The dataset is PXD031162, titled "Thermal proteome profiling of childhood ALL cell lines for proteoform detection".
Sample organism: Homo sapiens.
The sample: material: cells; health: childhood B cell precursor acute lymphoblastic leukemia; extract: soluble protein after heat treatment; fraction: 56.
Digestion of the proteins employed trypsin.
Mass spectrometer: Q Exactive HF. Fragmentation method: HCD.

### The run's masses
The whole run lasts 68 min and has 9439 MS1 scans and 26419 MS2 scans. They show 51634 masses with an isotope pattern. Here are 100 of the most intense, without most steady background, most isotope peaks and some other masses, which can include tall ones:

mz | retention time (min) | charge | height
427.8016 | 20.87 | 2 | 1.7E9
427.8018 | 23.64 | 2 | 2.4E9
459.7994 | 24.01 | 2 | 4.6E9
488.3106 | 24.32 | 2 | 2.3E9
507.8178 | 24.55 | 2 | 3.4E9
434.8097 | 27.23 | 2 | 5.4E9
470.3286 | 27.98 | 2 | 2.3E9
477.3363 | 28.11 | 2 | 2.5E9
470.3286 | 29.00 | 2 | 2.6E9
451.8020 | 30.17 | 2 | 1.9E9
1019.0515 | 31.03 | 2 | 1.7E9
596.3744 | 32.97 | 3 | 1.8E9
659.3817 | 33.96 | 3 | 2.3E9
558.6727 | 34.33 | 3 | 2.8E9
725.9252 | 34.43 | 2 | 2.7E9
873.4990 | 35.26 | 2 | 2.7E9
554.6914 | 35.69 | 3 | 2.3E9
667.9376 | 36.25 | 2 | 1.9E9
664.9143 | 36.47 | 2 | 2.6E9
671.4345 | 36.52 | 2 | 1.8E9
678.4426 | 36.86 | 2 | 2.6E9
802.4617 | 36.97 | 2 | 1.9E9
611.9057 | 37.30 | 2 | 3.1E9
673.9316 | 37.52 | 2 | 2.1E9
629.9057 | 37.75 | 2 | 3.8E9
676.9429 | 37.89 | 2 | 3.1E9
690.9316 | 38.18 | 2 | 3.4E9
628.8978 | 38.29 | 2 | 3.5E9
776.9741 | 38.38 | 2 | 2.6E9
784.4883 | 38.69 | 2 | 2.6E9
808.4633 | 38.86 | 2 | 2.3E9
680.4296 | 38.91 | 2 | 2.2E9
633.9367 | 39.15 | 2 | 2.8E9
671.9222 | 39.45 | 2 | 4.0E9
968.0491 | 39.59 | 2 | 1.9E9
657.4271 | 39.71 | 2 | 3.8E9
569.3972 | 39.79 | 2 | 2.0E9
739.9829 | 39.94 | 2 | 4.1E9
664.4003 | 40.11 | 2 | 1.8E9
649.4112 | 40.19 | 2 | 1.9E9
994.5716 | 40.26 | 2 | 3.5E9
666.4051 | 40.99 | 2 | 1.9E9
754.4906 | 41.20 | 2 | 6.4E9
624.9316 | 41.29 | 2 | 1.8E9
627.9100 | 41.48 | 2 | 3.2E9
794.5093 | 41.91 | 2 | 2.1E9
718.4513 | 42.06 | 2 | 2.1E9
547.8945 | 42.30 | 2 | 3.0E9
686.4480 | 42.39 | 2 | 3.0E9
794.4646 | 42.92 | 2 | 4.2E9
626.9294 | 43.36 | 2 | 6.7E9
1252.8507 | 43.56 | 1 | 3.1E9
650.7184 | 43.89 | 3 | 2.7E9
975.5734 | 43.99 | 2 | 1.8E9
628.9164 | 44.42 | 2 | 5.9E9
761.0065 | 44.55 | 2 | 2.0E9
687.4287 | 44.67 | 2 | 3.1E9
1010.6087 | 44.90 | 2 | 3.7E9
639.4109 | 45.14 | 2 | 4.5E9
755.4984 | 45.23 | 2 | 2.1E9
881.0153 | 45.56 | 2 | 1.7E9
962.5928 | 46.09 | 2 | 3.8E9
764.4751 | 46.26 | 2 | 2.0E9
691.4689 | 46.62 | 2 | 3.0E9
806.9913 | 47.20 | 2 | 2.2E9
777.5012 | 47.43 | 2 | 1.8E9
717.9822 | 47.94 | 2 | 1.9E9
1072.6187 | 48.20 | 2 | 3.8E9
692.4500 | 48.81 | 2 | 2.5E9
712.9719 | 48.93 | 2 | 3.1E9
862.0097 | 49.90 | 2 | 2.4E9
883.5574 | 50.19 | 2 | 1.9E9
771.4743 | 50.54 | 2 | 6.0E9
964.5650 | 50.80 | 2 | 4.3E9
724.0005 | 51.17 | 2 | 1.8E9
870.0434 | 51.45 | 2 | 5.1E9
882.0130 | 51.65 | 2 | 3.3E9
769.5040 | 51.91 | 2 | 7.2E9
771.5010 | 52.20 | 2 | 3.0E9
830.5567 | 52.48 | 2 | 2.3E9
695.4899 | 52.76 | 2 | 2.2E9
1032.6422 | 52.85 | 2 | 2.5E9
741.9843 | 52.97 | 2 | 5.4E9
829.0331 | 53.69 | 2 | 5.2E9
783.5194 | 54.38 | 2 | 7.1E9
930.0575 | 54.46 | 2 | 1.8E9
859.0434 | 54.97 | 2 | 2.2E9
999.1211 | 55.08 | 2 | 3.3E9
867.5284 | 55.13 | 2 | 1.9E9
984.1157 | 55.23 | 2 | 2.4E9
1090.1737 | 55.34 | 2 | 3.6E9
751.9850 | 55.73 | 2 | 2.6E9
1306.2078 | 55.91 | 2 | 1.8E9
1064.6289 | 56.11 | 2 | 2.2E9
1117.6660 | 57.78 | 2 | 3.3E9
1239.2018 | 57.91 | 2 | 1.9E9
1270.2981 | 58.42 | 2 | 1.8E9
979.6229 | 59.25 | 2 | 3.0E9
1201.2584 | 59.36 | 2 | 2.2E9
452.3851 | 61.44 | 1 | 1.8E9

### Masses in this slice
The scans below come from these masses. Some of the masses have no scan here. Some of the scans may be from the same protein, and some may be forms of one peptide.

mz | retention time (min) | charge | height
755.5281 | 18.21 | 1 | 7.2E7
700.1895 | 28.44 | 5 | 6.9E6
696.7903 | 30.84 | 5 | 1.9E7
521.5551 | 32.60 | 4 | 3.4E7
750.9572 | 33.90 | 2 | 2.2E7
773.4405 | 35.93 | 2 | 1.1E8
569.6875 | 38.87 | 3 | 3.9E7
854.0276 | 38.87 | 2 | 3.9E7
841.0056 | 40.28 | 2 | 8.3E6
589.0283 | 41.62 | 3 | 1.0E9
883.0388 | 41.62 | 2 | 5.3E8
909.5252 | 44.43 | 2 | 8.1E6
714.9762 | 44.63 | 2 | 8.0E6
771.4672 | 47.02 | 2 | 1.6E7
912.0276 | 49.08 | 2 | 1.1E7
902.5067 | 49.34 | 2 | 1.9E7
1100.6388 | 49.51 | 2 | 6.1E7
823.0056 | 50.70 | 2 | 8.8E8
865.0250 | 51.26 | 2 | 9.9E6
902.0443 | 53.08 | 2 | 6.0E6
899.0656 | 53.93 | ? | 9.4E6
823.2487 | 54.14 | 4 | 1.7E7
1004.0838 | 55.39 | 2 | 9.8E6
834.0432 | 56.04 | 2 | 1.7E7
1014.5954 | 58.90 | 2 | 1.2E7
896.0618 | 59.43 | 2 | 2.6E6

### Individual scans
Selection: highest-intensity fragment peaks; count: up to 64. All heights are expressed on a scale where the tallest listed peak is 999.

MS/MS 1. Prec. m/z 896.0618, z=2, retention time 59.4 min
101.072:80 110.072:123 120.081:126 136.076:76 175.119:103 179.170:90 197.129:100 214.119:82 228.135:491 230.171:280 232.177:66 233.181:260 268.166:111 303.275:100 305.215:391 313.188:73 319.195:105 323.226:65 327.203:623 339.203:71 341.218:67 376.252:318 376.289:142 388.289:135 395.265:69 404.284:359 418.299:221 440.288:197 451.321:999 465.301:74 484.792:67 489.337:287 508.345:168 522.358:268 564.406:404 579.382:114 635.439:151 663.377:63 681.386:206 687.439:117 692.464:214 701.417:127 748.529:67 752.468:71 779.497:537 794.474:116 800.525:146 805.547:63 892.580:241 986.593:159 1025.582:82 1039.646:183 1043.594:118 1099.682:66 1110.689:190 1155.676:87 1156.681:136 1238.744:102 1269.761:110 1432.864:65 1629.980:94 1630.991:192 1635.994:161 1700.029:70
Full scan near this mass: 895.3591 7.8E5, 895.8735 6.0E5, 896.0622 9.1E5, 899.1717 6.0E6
Hits:
#1 INVLLQAFISQLK[TMTpro] [99%]
Annotated peaks: y1 451.321, b3 327.203, y4 779.497, b2 228.135, y2 564.406, whole tag 305.215, y5 892.580, y3 692.464, b4 440.288, y7 1110.689, y6 1039.646, Imm-F 120.081, y8 1238.744, Imm-Q 101.072, int. LQA 313.188, b7 752.468

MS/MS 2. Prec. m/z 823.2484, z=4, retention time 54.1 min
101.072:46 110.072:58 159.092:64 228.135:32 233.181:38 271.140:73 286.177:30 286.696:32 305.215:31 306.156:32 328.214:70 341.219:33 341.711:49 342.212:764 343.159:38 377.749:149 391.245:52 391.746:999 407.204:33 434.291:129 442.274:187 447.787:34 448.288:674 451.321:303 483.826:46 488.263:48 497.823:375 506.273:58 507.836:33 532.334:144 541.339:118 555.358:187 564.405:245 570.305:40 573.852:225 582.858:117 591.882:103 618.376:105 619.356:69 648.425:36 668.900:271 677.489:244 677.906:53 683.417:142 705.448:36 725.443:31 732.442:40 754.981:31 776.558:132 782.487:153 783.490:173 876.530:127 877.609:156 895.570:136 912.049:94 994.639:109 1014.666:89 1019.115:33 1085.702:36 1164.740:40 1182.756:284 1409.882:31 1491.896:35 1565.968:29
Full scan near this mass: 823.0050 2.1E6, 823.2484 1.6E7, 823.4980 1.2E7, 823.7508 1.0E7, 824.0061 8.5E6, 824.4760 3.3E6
Hits:
#1 [TMTpro]-HIQVLVSTATLAWGVNLPAHTVIIK[TMTpro] [99%]
Annotated peaks: b4^2+ 391.746, b3^2+ 342.212, b5^2+ 448.288, b6^2+ 497.823, y1 451.321, y8 1182.756, b10-18^2+ 668.900, y2 564.405, y3 677.489, b1 442.274, b2 555.358, y12^2+ 783.490, y5 877.609, b4 782.487, b7-18^2+ 532.334, b3 683.417, b5 895.570, y4 776.558, y1-17 434.291, y13^2+ 876.530, b7^2+ 541.339, b8-18^2+ 582.858, b6 994.639, b9-18^2+ 618.376, y8^2+ 591.882, y14^2+ 912.049, y6 1014.666, int. GVN 271.140, int. PAHTVI 619.356, Imm-W 159.092, Imm-H 110.072, int. PAHTV 506.273, b10^2+ 677.906, Imm-Q 101.072, y8-18 1164.740, y10^2+ 705.448, y9^2+ 648.425, y7 1085.702, y6^2+ 507.836, int. IQV 341.219, int. PAHT 407.204, y16^2+ 1019.115, int. QV 228.135, int. PAH 306.156, whole tag 305.215, y11^2+ 754.981, y10 1409.882, b11-18^2+ 725.443, int. ATL 286.177, y12 1565.968

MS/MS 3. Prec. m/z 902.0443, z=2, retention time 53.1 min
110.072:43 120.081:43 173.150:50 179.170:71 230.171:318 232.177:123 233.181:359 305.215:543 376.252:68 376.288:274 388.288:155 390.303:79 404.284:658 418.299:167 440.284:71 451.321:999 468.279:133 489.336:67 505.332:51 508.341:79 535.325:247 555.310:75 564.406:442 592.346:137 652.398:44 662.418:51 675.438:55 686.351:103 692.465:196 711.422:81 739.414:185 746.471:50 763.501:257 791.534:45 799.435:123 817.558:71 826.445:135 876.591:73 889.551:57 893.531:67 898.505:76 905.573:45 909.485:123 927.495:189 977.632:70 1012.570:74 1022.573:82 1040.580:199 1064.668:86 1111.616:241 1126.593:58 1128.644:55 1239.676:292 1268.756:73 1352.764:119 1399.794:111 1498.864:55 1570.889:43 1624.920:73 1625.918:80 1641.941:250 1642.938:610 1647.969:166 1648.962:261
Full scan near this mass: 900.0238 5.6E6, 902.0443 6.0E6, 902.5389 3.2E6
Hits:
#1 [TMTpro]-VMGFSTLAQLK[TMTpro] [99%]
Annotated peaks: y1 451.321, b1 404.284, whole tag 305.215, y2 564.406, b9 1239.676, a1 376.288, y4 763.501, b2 535.325, b8 1111.616, b7 1040.580, y3 692.465, b6 927.495, b4 739.414, b3 592.346, b5 826.445, b6-18 909.485, b10 1352.764, y10 1399.794, y7 1064.668, b7-18 1022.573, a4 711.422, y9 1268.756, y5 876.591, y6 977.632, prec-17^2+ 893.531, y3-17 675.438, y4-17 746.471, Imm-F 120.081

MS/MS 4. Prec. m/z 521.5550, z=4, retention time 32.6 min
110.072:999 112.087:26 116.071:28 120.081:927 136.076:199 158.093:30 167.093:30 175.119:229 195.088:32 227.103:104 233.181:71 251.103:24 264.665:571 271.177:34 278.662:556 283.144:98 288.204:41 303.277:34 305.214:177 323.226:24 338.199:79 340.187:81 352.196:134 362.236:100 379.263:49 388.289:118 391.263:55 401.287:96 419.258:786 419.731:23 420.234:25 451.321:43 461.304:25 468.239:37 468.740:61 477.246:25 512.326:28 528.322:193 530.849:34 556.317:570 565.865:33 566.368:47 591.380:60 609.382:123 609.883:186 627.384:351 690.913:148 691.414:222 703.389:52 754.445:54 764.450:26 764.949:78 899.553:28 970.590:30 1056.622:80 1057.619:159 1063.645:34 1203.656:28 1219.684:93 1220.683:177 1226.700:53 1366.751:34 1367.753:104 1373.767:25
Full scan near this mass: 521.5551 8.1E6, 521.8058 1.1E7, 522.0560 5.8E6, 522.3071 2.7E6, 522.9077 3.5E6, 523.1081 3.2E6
Hits:
#1 [TMTpro]-GGHFYSAK[TMTpro]PEILR [99%]
Annotated peaks: Imm-H 110.072, Imm-F 120.081, b2 419.258, b3 556.317, b3^2+ 278.662, y5 627.384, y1 175.119, y9^2+ M+1 691.414, Imm-Y 136.076, a3 528.322, whole tag 305.214, y9^2+ 690.913, b4^2+ 352.196, y8^2+ 609.382, int. PE 227.103, b1 362.236, y3 401.287, int. PEI 340.187, int. SAK[TMTpro] 591.380, a2 391.263, int. YSAK[TMTpro] 754.445, b4 703.389, y2 288.204, b6-18^2+ 468.239, y2-17 271.177, y7^2+ 565.865, int. GH 195.088, y1-17 158.093, int. GH-28 167.093, Imm-R-17 112.087, y10^2+ 764.450, b6^2+ 477.246, int. YS 251.103

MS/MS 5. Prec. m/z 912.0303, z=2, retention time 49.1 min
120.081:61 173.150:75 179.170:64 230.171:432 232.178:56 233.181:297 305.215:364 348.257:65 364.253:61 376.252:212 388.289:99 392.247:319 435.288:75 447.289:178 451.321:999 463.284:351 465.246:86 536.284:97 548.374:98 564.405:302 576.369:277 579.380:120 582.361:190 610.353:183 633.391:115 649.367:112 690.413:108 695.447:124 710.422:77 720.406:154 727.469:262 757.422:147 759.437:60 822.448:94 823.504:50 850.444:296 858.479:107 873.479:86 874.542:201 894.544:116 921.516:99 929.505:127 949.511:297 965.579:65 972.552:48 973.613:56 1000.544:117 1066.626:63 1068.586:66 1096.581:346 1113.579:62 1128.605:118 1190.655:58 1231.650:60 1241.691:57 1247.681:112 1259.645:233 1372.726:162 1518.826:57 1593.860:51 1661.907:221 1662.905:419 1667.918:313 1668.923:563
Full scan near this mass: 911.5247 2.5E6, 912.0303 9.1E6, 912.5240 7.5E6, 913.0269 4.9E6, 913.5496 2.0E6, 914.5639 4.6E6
Hits:
#1 [TMTpro]-SALGGC[Carbamidomethyl]VFYLK[TMTpro] [90%]
Annotated peaks: y1 451.321, whole tag 305.215, b2 463.284, b8 1096.581, b1 392.247, y2 564.405, b7 949.511, b6 850.444, b3 576.369, y3 727.469, b9 1259.645, y4 874.542, b10 1372.726, b4 633.391, y8 1247.681, b5 690.413, a7 921.516, a3 548.374, a6 822.448, a2 435.288, a8 1068.586, Imm-F 120.081, a1 364.253, a9 1231.650, y7 1190.655, y5 973.613

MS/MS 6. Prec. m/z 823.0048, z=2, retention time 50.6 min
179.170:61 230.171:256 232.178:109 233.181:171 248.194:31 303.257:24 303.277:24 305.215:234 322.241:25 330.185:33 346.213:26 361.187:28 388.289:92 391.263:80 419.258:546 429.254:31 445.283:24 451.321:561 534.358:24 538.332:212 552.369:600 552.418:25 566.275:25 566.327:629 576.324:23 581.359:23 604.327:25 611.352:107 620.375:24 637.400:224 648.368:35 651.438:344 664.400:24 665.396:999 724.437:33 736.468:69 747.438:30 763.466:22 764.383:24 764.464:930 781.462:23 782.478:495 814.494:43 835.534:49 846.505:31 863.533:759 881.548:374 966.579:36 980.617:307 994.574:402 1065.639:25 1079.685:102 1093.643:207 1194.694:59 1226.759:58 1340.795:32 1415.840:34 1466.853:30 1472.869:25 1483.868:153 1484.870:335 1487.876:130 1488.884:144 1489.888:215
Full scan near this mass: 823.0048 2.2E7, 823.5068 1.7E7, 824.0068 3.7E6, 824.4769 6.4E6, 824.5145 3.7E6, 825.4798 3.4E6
Hits:
#1 [TMTpro]-NFVVVMVTK[TMTpro] [99%]
Annotated peaks: b3 665.396, b4 764.464, b5 863.533, b2 566.327, y2 552.369, y1 451.321, b1 419.258, y4 782.478, b6 994.574, y5 881.548, y3 651.438, y6 980.617, whole tag 305.215, a3 637.400, a2 538.332, b7 1093.643, y7 1079.685, a1 391.263, a4 736.468, b8 1194.694, y8 1226.759, a5 835.534, prec-17^2+ 814.494, a6 966.579, b3-17 648.368, int. VVM 330.185, b5-17 846.505, int. VVVM 429.254, b4-17 747.438, int. FVV 346.213, int. FVVV 445.283, y2-18 534.358

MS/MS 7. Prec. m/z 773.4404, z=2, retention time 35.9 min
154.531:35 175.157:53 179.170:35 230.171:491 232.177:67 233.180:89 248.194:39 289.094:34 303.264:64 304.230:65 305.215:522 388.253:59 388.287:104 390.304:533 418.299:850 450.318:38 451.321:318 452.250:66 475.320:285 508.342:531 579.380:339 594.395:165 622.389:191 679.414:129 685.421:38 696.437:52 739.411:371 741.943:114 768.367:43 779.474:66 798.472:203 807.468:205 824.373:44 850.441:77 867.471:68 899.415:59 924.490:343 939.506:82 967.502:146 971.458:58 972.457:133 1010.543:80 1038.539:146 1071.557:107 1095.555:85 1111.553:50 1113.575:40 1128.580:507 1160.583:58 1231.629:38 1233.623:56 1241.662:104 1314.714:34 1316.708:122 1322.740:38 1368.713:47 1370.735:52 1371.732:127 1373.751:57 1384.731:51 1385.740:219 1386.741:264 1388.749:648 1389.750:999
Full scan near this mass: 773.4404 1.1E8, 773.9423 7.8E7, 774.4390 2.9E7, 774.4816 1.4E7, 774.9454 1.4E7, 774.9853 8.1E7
Hits:
#1 [TMTpro]-IGFGQC[Carbamidomethyl]AGK[TMTpro] [99%]
Annotated peaks: b1 418.299, a1 390.304, y2 508.342, whole tag 305.215, y8 1128.580, y4 739.411, y6 924.490, y3 579.380, y1 451.321, b2 475.320, b5 807.468, b3 622.389, a3 594.395, b6 967.502, b7 1038.539, b4 679.414, y7 1071.557, b8 1095.555, a6 939.506, a7 1010.543, y5-17 850.441, y5 867.471, a5 779.474, y8-17 1111.553

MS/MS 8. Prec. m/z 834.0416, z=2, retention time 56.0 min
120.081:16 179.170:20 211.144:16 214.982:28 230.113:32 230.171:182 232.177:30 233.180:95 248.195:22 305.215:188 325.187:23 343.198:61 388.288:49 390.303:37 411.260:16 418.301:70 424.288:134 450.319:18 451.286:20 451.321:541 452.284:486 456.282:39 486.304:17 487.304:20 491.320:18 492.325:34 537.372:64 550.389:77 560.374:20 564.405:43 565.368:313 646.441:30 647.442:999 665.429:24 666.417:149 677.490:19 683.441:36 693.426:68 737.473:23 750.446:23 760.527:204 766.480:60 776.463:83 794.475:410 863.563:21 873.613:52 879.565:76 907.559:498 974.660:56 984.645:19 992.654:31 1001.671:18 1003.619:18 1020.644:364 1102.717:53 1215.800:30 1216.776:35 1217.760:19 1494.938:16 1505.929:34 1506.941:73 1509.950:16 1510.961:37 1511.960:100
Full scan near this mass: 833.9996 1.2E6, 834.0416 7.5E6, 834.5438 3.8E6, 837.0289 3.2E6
Hits:
#1 [TMTpro]-FITQLLPVK[TMTpro] [99%]
Annotated peaks: y3 647.442, y1 451.321, b5 907.559, b1 452.284, b4 794.475, b6 1020.644, b2 565.368, y4 760.527, whole tag 305.215, b3 666.417, a1 424.288, b4-18 776.463, y2 550.389, a5 879.565, a2 537.372, int. ITQ 343.198, a4 766.480, y7 1102.717, y5 873.613, int. ITQL 456.282, b8 1216.776, int. TQ 230.113, a6 992.654, y8 1215.800, int. ITQ-18 325.187, y6-17 984.645, y6 1001.671, b6-17 1003.619, Imm-F 120.081, int. LP 211.144

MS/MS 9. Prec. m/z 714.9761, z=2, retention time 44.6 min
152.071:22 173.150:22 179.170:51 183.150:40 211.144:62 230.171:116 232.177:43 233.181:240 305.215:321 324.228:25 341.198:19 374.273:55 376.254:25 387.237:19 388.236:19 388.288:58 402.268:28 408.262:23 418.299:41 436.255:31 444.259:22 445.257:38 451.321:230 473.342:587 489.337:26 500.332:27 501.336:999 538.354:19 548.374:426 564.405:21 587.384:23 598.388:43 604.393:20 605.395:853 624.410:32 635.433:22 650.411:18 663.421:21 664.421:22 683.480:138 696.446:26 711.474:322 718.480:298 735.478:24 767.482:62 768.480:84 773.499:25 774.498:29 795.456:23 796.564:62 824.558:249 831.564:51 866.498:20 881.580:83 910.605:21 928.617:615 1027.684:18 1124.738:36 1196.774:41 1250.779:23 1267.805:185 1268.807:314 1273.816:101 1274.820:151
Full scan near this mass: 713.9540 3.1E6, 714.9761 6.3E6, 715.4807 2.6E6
Hits:
#1 [TMTpro]-PVPLIGPK[TMTpro] [99%]
Annotated peaks: b2 501.336, y3 605.395, y6 928.617, a2 473.342, y2 548.374, b4 711.474, whole tag 305.215, y4 718.480, b5 824.558, y1 451.321, a4 683.480, b6 881.580, a5 796.564, int. PL 211.144, a1 374.273, y5 831.564, b3 598.388, int. PL-28 183.150, b1 402.268, int. PLI 324.228, y3-18 587.384, y7 1027.684

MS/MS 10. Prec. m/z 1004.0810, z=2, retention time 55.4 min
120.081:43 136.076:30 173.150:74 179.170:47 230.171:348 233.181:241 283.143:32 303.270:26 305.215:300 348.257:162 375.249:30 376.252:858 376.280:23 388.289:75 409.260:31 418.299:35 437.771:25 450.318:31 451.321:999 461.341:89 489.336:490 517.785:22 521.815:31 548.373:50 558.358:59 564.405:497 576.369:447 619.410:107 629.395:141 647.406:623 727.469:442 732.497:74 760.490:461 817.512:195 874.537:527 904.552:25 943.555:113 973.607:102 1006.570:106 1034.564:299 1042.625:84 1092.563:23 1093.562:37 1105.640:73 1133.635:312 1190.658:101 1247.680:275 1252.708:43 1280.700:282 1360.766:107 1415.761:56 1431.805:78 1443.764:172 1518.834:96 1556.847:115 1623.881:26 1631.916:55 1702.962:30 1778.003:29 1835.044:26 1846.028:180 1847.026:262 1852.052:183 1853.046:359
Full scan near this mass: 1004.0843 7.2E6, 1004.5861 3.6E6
Relative to scan 5, this peptide measures about 184.10 Da heavier. Shared peaks include scan 5's y1, y2, y3, y5, y7 and y8. Shifted by that mass: that scan's b6 to 1034.564 (b8 here), b7 to 1133.635 (b9 here), b8 to 1280.700 (b10 here), b9 to 1443.764 (b11 here), b10 to 1556.847 (b12 here).
Hits:
#1 [TMTpro]-ALSALGGC[Carbamidomethyl]VFYLK[TMTpro] [99%]
Annotated peaks: y1 451.321, b1 376.252, b4 647.406, b7 874.537, y2 564.405, b2 489.336, b5 760.490, b3 576.369, y3 727.469, b9 1133.635, whole tag 305.215, b8 1034.564, b10 1280.700, y8 1247.680, b6 817.512, b11 1443.764, a1 348.257, b4-18 629.395, b12 1556.847, a4 619.410, y9 1360.766, a8 1006.570, y5 973.607, y7 1190.658, y11 1518.834, a2 461.341, y10 1431.805, a5 732.497, a9 1105.640, b3-18 558.358, a11 1415.761, y12 1631.916, a3 548.373, a10 1252.708, Imm-F 120.081, Imm-Y 136.076

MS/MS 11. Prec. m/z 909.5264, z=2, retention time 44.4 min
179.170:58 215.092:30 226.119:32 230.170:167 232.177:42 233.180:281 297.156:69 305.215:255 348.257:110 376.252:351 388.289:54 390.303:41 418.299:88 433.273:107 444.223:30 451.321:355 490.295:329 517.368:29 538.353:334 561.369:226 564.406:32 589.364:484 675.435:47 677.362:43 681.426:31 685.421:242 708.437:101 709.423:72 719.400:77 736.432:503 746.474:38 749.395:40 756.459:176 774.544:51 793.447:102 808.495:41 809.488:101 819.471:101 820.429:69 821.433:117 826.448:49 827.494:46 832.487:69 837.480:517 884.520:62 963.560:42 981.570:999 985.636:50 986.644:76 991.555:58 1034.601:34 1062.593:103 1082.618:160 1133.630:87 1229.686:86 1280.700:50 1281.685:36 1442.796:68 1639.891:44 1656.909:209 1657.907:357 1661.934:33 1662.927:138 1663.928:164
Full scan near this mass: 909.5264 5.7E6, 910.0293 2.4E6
Hits:
#1 [TMTpro]-AGGVFTPGAAFSK[TMTpro] [99%]
Annotated peaks: y7 981.570, b6 837.480, b5 736.432, b4 589.364, y1 451.321, b1 376.252, y2 538.353, b3 490.295, whole tag 305.215, y3 685.421, a4 561.369, y4 756.459, y8 1082.618, a1 348.257, b2 433.273, b9 1062.593, b6-18 819.471, a5 708.437, y5-18 809.488, b10 1133.630, y9 1229.686, int. PGAA 297.156, y12 1442.796, y6 884.520, b8 991.555, b11 1280.700, y5 827.494, y7-18 963.560, a9 1034.601, int. PGA 226.119, int. PGAAF 444.223

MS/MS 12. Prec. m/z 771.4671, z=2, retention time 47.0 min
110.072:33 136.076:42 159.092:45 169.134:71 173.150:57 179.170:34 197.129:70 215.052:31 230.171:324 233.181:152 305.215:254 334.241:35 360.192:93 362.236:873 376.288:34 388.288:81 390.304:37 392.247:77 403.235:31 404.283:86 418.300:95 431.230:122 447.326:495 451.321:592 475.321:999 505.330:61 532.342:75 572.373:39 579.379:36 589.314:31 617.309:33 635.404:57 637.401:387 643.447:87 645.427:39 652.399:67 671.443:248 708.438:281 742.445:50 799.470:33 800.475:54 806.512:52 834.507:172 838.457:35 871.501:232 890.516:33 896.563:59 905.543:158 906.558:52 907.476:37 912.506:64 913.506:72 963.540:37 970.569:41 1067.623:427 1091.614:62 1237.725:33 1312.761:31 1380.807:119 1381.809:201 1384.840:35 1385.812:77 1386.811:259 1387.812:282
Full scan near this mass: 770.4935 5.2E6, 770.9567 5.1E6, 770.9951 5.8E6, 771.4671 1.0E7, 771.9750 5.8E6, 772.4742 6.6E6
Hits:
#1 [TMTpro]-GIPVYAWK[TMTpro] [90%]
Annotated peaks: b2 475.321, b1 362.236, y1 451.321, a2 447.326, y6 1067.623, y2 637.401, y3 708.438, whole tag 305.215, b4 671.443, y4 871.501, b5 834.507, b6 905.543, int. PVYA 431.230, int. PVY 360.192, a4 643.447, int. PV-28 169.134, int. PV 197.129, b7 1091.614, a5 806.512, Imm-W 159.092, Imm-Y 136.076, y5 970.569, b3 572.373, a1 334.241, int. PVYAW 617.309

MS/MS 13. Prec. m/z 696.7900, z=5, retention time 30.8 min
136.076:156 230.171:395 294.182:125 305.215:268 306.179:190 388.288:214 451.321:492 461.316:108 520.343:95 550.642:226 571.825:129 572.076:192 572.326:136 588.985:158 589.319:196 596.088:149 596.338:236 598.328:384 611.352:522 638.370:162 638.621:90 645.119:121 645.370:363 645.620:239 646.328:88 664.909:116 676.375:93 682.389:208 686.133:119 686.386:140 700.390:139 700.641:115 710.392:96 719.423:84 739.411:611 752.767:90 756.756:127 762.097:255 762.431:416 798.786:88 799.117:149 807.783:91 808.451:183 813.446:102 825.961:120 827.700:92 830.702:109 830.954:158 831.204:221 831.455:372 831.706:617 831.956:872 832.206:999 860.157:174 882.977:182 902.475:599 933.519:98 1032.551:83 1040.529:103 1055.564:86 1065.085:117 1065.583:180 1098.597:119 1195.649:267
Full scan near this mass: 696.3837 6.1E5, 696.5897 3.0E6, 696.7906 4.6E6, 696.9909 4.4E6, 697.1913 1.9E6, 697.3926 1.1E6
Hits:
#1 [TMTpro]-RPMGQMK[TMTpro]PDDSK[TMTpro]PPVYGAC[Carbamidomethyl]K[TMTpro] at M+1 [99%]
Annotated peaks: y4 739.411, y5 902.475, y2 611.352, y1 451.321, b12^3+ M+1 762.431, y8^2+ 598.328, whole tag 305.215, y8 1195.649, b12^3+ 762.097, b9^3+ 550.642, y3 682.389, b10^3+ M+1 589.319, y2^2+ 306.179, b10^2+ 882.977, b10^3+ 588.985, Imm-Y 136.076, int. PPV 294.182, y7 1098.597, b1 461.316, b7^2+ 719.423

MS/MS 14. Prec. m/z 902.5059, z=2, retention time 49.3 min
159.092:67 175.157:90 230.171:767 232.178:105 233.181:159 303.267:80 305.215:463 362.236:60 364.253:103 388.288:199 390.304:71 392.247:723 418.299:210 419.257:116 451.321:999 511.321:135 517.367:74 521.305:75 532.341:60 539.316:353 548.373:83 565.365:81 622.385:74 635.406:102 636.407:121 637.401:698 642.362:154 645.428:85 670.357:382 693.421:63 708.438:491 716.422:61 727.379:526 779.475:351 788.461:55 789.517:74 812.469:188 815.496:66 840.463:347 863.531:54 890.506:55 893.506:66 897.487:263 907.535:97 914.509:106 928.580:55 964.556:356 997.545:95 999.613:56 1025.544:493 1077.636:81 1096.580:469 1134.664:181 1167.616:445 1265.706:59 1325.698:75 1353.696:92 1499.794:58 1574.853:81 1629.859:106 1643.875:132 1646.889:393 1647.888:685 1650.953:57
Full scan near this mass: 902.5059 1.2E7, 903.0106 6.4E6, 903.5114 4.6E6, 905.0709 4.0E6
Hits:
#1 [TMTpro]-SFMGLGQAAWK[TMTpro] [99%]
Annotated peaks: y1 451.321, b1 392.247, y2 637.401, b4 727.379, b7 1025.544, y3 708.438, b8 1096.580, whole tag 305.215, b9 1167.616, b3 670.357, y6 964.556, b2 539.316, y4 779.475, b5 840.463, b6 897.487, a5 812.469, y8 1134.664, a3 642.362, a2 511.321, a1 364.253, y5 907.535, a7 997.545, b10 1353.696, y7 1077.636, b2-18 521.305, a10 1325.698, Imm-W 159.092, prec-18^2+ 893.506, y9 1265.706, y5-17 890.506

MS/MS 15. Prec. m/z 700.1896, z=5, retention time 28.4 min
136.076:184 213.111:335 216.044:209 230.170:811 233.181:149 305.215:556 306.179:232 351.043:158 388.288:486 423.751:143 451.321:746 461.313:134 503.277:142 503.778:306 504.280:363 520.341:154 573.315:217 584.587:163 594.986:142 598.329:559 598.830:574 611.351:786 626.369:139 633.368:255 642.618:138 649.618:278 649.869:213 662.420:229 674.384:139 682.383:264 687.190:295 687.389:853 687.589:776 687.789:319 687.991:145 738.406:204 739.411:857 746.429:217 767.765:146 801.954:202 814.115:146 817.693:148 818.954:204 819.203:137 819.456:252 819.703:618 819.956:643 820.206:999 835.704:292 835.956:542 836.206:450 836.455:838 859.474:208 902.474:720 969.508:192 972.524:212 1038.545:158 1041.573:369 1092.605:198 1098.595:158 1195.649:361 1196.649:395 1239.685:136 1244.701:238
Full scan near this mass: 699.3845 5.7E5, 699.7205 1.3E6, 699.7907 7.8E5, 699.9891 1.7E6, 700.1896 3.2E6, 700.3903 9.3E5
Hits:
#1 [TMTpro]-RPMGQM[Oxidation]K[TMTpro]PDDSK[TMTpro]PPVYGAC[Carbamidomethyl]K[TMTpro] at M+2 [80%]
#2 [TMTpro]-RPM[Oxidation]GQMK[TMTpro]PDDSK[TMTpro]PPVYGAC[Carbamidomethyl]K[TMTpro] at M+2 [10%]
Localization is not certain.
Annotated peaks for the leading candidate: y4 739.411, y2 611.351, y1 451.321, y5 902.474, y8^2+ M+1 598.830, y8^2+ 598.329, whole tag 305.215, y8 M+1 1196.649, y8 1195.649, y3 682.383, y2^2+ 306.179, b4 746.429, Imm-Y 136.076, y7 1098.595, b1 461.313

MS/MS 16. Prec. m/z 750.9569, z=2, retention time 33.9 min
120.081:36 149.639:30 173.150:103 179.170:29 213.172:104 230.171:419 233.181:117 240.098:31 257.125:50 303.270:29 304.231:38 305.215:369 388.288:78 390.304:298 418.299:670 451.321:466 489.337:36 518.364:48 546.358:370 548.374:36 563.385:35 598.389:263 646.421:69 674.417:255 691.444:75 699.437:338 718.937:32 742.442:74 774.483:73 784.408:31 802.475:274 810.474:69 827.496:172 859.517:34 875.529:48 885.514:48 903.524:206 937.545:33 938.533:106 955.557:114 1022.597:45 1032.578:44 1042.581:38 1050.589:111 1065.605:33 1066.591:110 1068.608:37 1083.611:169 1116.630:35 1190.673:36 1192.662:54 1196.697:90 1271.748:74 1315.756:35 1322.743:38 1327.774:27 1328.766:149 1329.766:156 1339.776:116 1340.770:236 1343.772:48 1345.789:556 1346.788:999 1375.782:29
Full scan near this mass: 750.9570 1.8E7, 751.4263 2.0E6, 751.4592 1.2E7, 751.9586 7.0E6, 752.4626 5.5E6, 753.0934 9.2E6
Hits:
#1 [TMTpro]-LQQQTFK[TMTpro] [99%]
Annotated peaks: b1 418.299, y1 451.321, b2 546.358, whole tag 305.215, y3 699.437, a1 390.304, b4 802.475, y2 598.389, b3 674.417, b5 903.524, y4 827.496, y6 1083.611, y5 955.557, b6 1050.589, y6-17 1066.591, y5-17 938.533, prec-17^2+ 742.442, a4 774.483, y4-17 810.474, a3 646.421, int. QQ 257.125, b5-18 885.514, a5 875.529, a2 518.364, a6 1022.597, b6-18 1032.578, Imm-F 120.081, y6-18 1065.605, y5-18 937.545

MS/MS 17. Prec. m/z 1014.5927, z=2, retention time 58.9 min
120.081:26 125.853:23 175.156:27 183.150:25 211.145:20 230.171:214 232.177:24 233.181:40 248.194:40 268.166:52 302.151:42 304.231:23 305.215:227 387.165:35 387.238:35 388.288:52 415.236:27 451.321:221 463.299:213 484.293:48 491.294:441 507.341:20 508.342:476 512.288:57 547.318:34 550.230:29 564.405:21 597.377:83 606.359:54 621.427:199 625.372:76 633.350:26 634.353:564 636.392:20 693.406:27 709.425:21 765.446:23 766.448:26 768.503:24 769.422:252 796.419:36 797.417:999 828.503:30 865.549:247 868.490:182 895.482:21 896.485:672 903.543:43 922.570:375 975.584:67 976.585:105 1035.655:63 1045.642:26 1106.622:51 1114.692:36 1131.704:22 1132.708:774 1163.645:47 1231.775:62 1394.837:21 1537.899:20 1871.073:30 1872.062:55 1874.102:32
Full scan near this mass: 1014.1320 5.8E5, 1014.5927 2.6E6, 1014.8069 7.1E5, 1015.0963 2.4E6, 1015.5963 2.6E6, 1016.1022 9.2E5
Hits:
#1 [TMTpro]-WE[Methyl]YVPLGPFLGK[TMTpro] [90%]
Annotated peaks: b3 797.417, y8 1132.708, b4 896.485, b2 634.353, y2 508.342, b1 491.294, y6 922.570, a3 769.422, y5 865.549, whole tag 305.215, y1 451.321, a1 463.299, y3 621.427, a4 868.490, int. PLGPFL 625.372, y7 1035.655, y9 1231.775, int. PLGPF 512.288, a2 606.359, int. PLG 268.166, b6 1106.622, b7 1163.645, int. GPF 302.151, int. LGPF 415.236, Imm-F 120.081, int. PL-28 183.150, y10 1394.837, y11 1537.899, int. PL 211.145

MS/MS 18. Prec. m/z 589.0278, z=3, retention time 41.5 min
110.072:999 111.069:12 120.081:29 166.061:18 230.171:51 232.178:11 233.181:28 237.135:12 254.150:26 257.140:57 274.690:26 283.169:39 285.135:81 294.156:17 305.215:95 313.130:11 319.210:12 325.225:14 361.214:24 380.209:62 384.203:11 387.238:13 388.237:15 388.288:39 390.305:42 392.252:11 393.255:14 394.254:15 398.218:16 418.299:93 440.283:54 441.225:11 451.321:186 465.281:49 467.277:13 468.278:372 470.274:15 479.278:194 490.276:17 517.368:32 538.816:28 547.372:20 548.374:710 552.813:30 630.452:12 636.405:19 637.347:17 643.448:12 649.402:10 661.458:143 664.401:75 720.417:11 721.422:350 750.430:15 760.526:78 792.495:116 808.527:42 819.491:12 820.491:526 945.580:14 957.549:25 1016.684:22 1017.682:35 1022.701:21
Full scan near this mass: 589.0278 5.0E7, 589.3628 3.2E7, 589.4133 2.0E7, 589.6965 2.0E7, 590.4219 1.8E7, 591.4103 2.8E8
Hits:
#1 [TMTpro]-YPVGVHFLPK[TMTpro] [99%]
Annotated peaks: Imm-H 110.072, y2 548.374, b5 820.491, b1 468.278, b4 721.422, b6^2+ 479.278, y1 451.321, y3 661.458, a5 792.495, whole tag 305.215, int. HF 285.135, b3 664.401, int. HF-28 257.140, a1 440.283, y4 808.527, b7^2+ 552.813, Imm-F 120.081, y2^2+ 274.690, int. PVG 254.150, b6 957.549, a3 636.405, int. GVH 294.156, int. PVGVH 490.276, int. PVGVHF 637.347, int. HFL 398.218, b6-18^2+ 470.274, y5 945.580, int. VH 237.135, y3-18 643.448, int. GVHF 441.225, int. VHF 384.203, y9^2+ 649.402

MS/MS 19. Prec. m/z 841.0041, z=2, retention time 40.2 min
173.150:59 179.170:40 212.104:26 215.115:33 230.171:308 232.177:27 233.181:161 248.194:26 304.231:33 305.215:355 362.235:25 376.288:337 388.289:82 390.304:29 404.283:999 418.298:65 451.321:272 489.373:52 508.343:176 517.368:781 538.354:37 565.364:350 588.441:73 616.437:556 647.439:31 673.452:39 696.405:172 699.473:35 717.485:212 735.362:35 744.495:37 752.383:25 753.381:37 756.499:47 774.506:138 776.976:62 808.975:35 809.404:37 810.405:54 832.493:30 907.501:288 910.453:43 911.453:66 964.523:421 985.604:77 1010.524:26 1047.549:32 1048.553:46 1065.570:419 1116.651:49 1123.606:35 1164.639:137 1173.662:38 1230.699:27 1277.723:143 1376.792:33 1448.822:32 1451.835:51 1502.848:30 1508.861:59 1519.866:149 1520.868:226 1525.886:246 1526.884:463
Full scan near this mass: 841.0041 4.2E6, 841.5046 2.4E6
Hits:
#1 [TMTpro]-VLVTGPNMGGK[TMTpro] [99%]
Annotated peaks: b1 404.283, b2 517.368, b3 616.437, y7 964.523, y8 1065.570, whole tag 305.215, y3 565.364, a1 376.288, y6 907.501, y1 451.321, b4 717.485, y2 508.343, y4 696.405, y10 1277.723, b5 774.506, y9 1164.639, b7 985.604, a3 588.441, a2 489.373, b8 1116.651, b5-18 756.499, y8-17 1048.553, b9 1173.662, b4-18 699.473, prec-17^2+ 832.493, int. PN 212.104

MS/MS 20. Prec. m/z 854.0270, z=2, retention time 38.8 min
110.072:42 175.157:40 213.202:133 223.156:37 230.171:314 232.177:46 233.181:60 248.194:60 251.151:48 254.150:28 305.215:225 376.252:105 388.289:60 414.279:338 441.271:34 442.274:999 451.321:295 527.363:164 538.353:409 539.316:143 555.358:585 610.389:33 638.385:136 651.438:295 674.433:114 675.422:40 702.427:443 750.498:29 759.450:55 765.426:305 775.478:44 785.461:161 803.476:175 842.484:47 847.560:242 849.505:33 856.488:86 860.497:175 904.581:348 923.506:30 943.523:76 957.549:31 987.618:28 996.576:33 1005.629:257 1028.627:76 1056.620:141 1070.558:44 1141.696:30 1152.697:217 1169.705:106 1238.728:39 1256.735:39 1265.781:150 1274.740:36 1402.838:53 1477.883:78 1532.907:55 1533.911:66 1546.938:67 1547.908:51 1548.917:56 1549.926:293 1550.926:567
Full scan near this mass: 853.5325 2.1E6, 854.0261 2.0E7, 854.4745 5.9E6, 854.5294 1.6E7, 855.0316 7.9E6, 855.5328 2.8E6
Hits:
#1 [TMTpro]-HLFTGPVLSK[TMTpro] [99%]
Annotated peaks: b1 442.274, b2 555.358, b3 702.427, y2 538.353, y6 904.581, a1 414.279, y1 451.321, y3 651.438, y7 1005.629, y5 847.560, whole tag 305.215, y8 1152.697, b4 803.476, b5 860.497, a2 527.363, b4-18 785.461, y9 1265.781, b7 1056.620, a3 674.433, b8 1169.705, a7 1028.627, b5-18 842.484, a4 775.478, Imm-H 110.072, b9-18 1238.728, b9 1256.735, b6 957.549, y7-18 987.618, int. GPV 254.150

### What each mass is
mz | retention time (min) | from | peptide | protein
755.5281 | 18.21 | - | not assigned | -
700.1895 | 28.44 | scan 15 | [TMTpro]-RPMGQM[Oxidation]K[TMTpro]PDDSK[TMTpro]PPVYGAC[Carbamidomethyl]K[TMTpro] at M+2 (site uncertain) | FAH
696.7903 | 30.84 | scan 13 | [TMTpro]-RPMGQMK[TMTpro]PDDSK[TMTpro]PPVYGAC[Carbamidomethyl]K[TMTpro] at M+1 | FAH
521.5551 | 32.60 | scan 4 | [TMTpro]-GGHFYSAK[TMTpro]PEILR | MSH6
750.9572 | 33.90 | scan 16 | [TMTpro]-LQQQTFK[TMTpro] | RAD23B (or a close relative)
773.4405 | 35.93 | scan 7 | [TMTpro]-IGFGQC[Carbamidomethyl]AGK[TMTpro] | FAH
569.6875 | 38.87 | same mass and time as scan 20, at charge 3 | [TMTpro]-HLFTGPVLSK[TMTpro] | FAH
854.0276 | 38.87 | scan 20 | [TMTpro]-HLFTGPVLSK[TMTpro] | FAH
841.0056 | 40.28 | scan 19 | [TMTpro]-VLVTGPNMGGK[TMTpro] | MSH6
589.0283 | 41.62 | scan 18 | [TMTpro]-YPVGVHFLPK[TMTpro] | AHCY
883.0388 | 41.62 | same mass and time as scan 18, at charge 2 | [TMTpro]-YPVGVHFLPK[TMTpro] | AHCY
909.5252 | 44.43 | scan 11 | [TMTpro]-AGGVFTPGAAFSK[TMTpro] | SCCPDH
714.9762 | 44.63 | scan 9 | [TMTpro]-PVPLIGPK[TMTpro] | SCCPDH
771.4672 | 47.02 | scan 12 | [TMTpro]-GIPVYAWK[TMTpro] | AHCY
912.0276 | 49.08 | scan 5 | [TMTpro]-SALGGC[Carbamidomethyl]VFYLK[TMTpro] | MSH6
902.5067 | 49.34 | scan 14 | [TMTpro]-SFMGLGQAAWK[TMTpro] | FAH
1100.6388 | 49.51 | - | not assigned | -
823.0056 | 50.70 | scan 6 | [TMTpro]-NFVVVMVTK[TMTpro] | RAD23B (or a close relative)
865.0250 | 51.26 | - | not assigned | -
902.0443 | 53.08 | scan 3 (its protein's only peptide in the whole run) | [TMTpro]-VMGFSTLAQLK[TMTpro] | CD79B (rests on one peptide)
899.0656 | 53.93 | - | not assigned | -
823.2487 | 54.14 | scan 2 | [TMTpro]-HIQVLVSTATLAWGVNLPAHTVIIK[TMTpro] | SNRNP200
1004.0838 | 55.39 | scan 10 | [TMTpro]-ALSALGGC[Carbamidomethyl]VFYLK[TMTpro] | MSH6
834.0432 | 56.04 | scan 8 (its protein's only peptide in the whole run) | [TMTpro]-FITQLLPVK[TMTpro] | GLA (rests on one peptide)
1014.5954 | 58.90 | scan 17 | [TMTpro]-WE[Methyl]YVPLGPFLGK[TMTpro] | FAH
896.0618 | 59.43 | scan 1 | INVLLQAFISQLK[TMTpro] | SNRNP200

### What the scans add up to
- Scans 1 and 2: 2 peptides of U5 small nuclear ribonucleoprotein 200 kDa helicase (SNRNP200, O75643). These scans cover residues 805-829 and 1059-1071 of its 2136 residues.
- Scans 4, 5, 10 and 19: 4 peptides of DNA mismatch repair protein Msh6 (MSH6, P52701). These scans cover residues 162-174, 680-692 and 1130-1140 of its 1360 residues.
- Scans 6 and 16: 2 peptides of UV excision repair protein RAD23 homolog B (RAD23B, P54727). These scans cover residues 8-14 and 68-76 of its 409 residues. Each could also come from a close relative.
- Scans 7, 13, 14, 15, 17 and 20: 5 peptides of Fumarylacetoacetase (FAH, P16930). These scans cover residues 48-57, 69-79, 175-194, 242-253 and 403-411 of its 419 residues.
- Scans 9 and 11: 2 peptides of Saccharopine dehydrogenase-like oxidoreductase (SCCPDH, Q8NBX0). These scans cover residues 221-228 and 395-407 of its 429 residues.
- Scans 12 and 18: 2 peptides of Adenosylhomocysteinase (AHCY, P23526). These scans cover residues 96-103 and 379-388 of its 432 residues.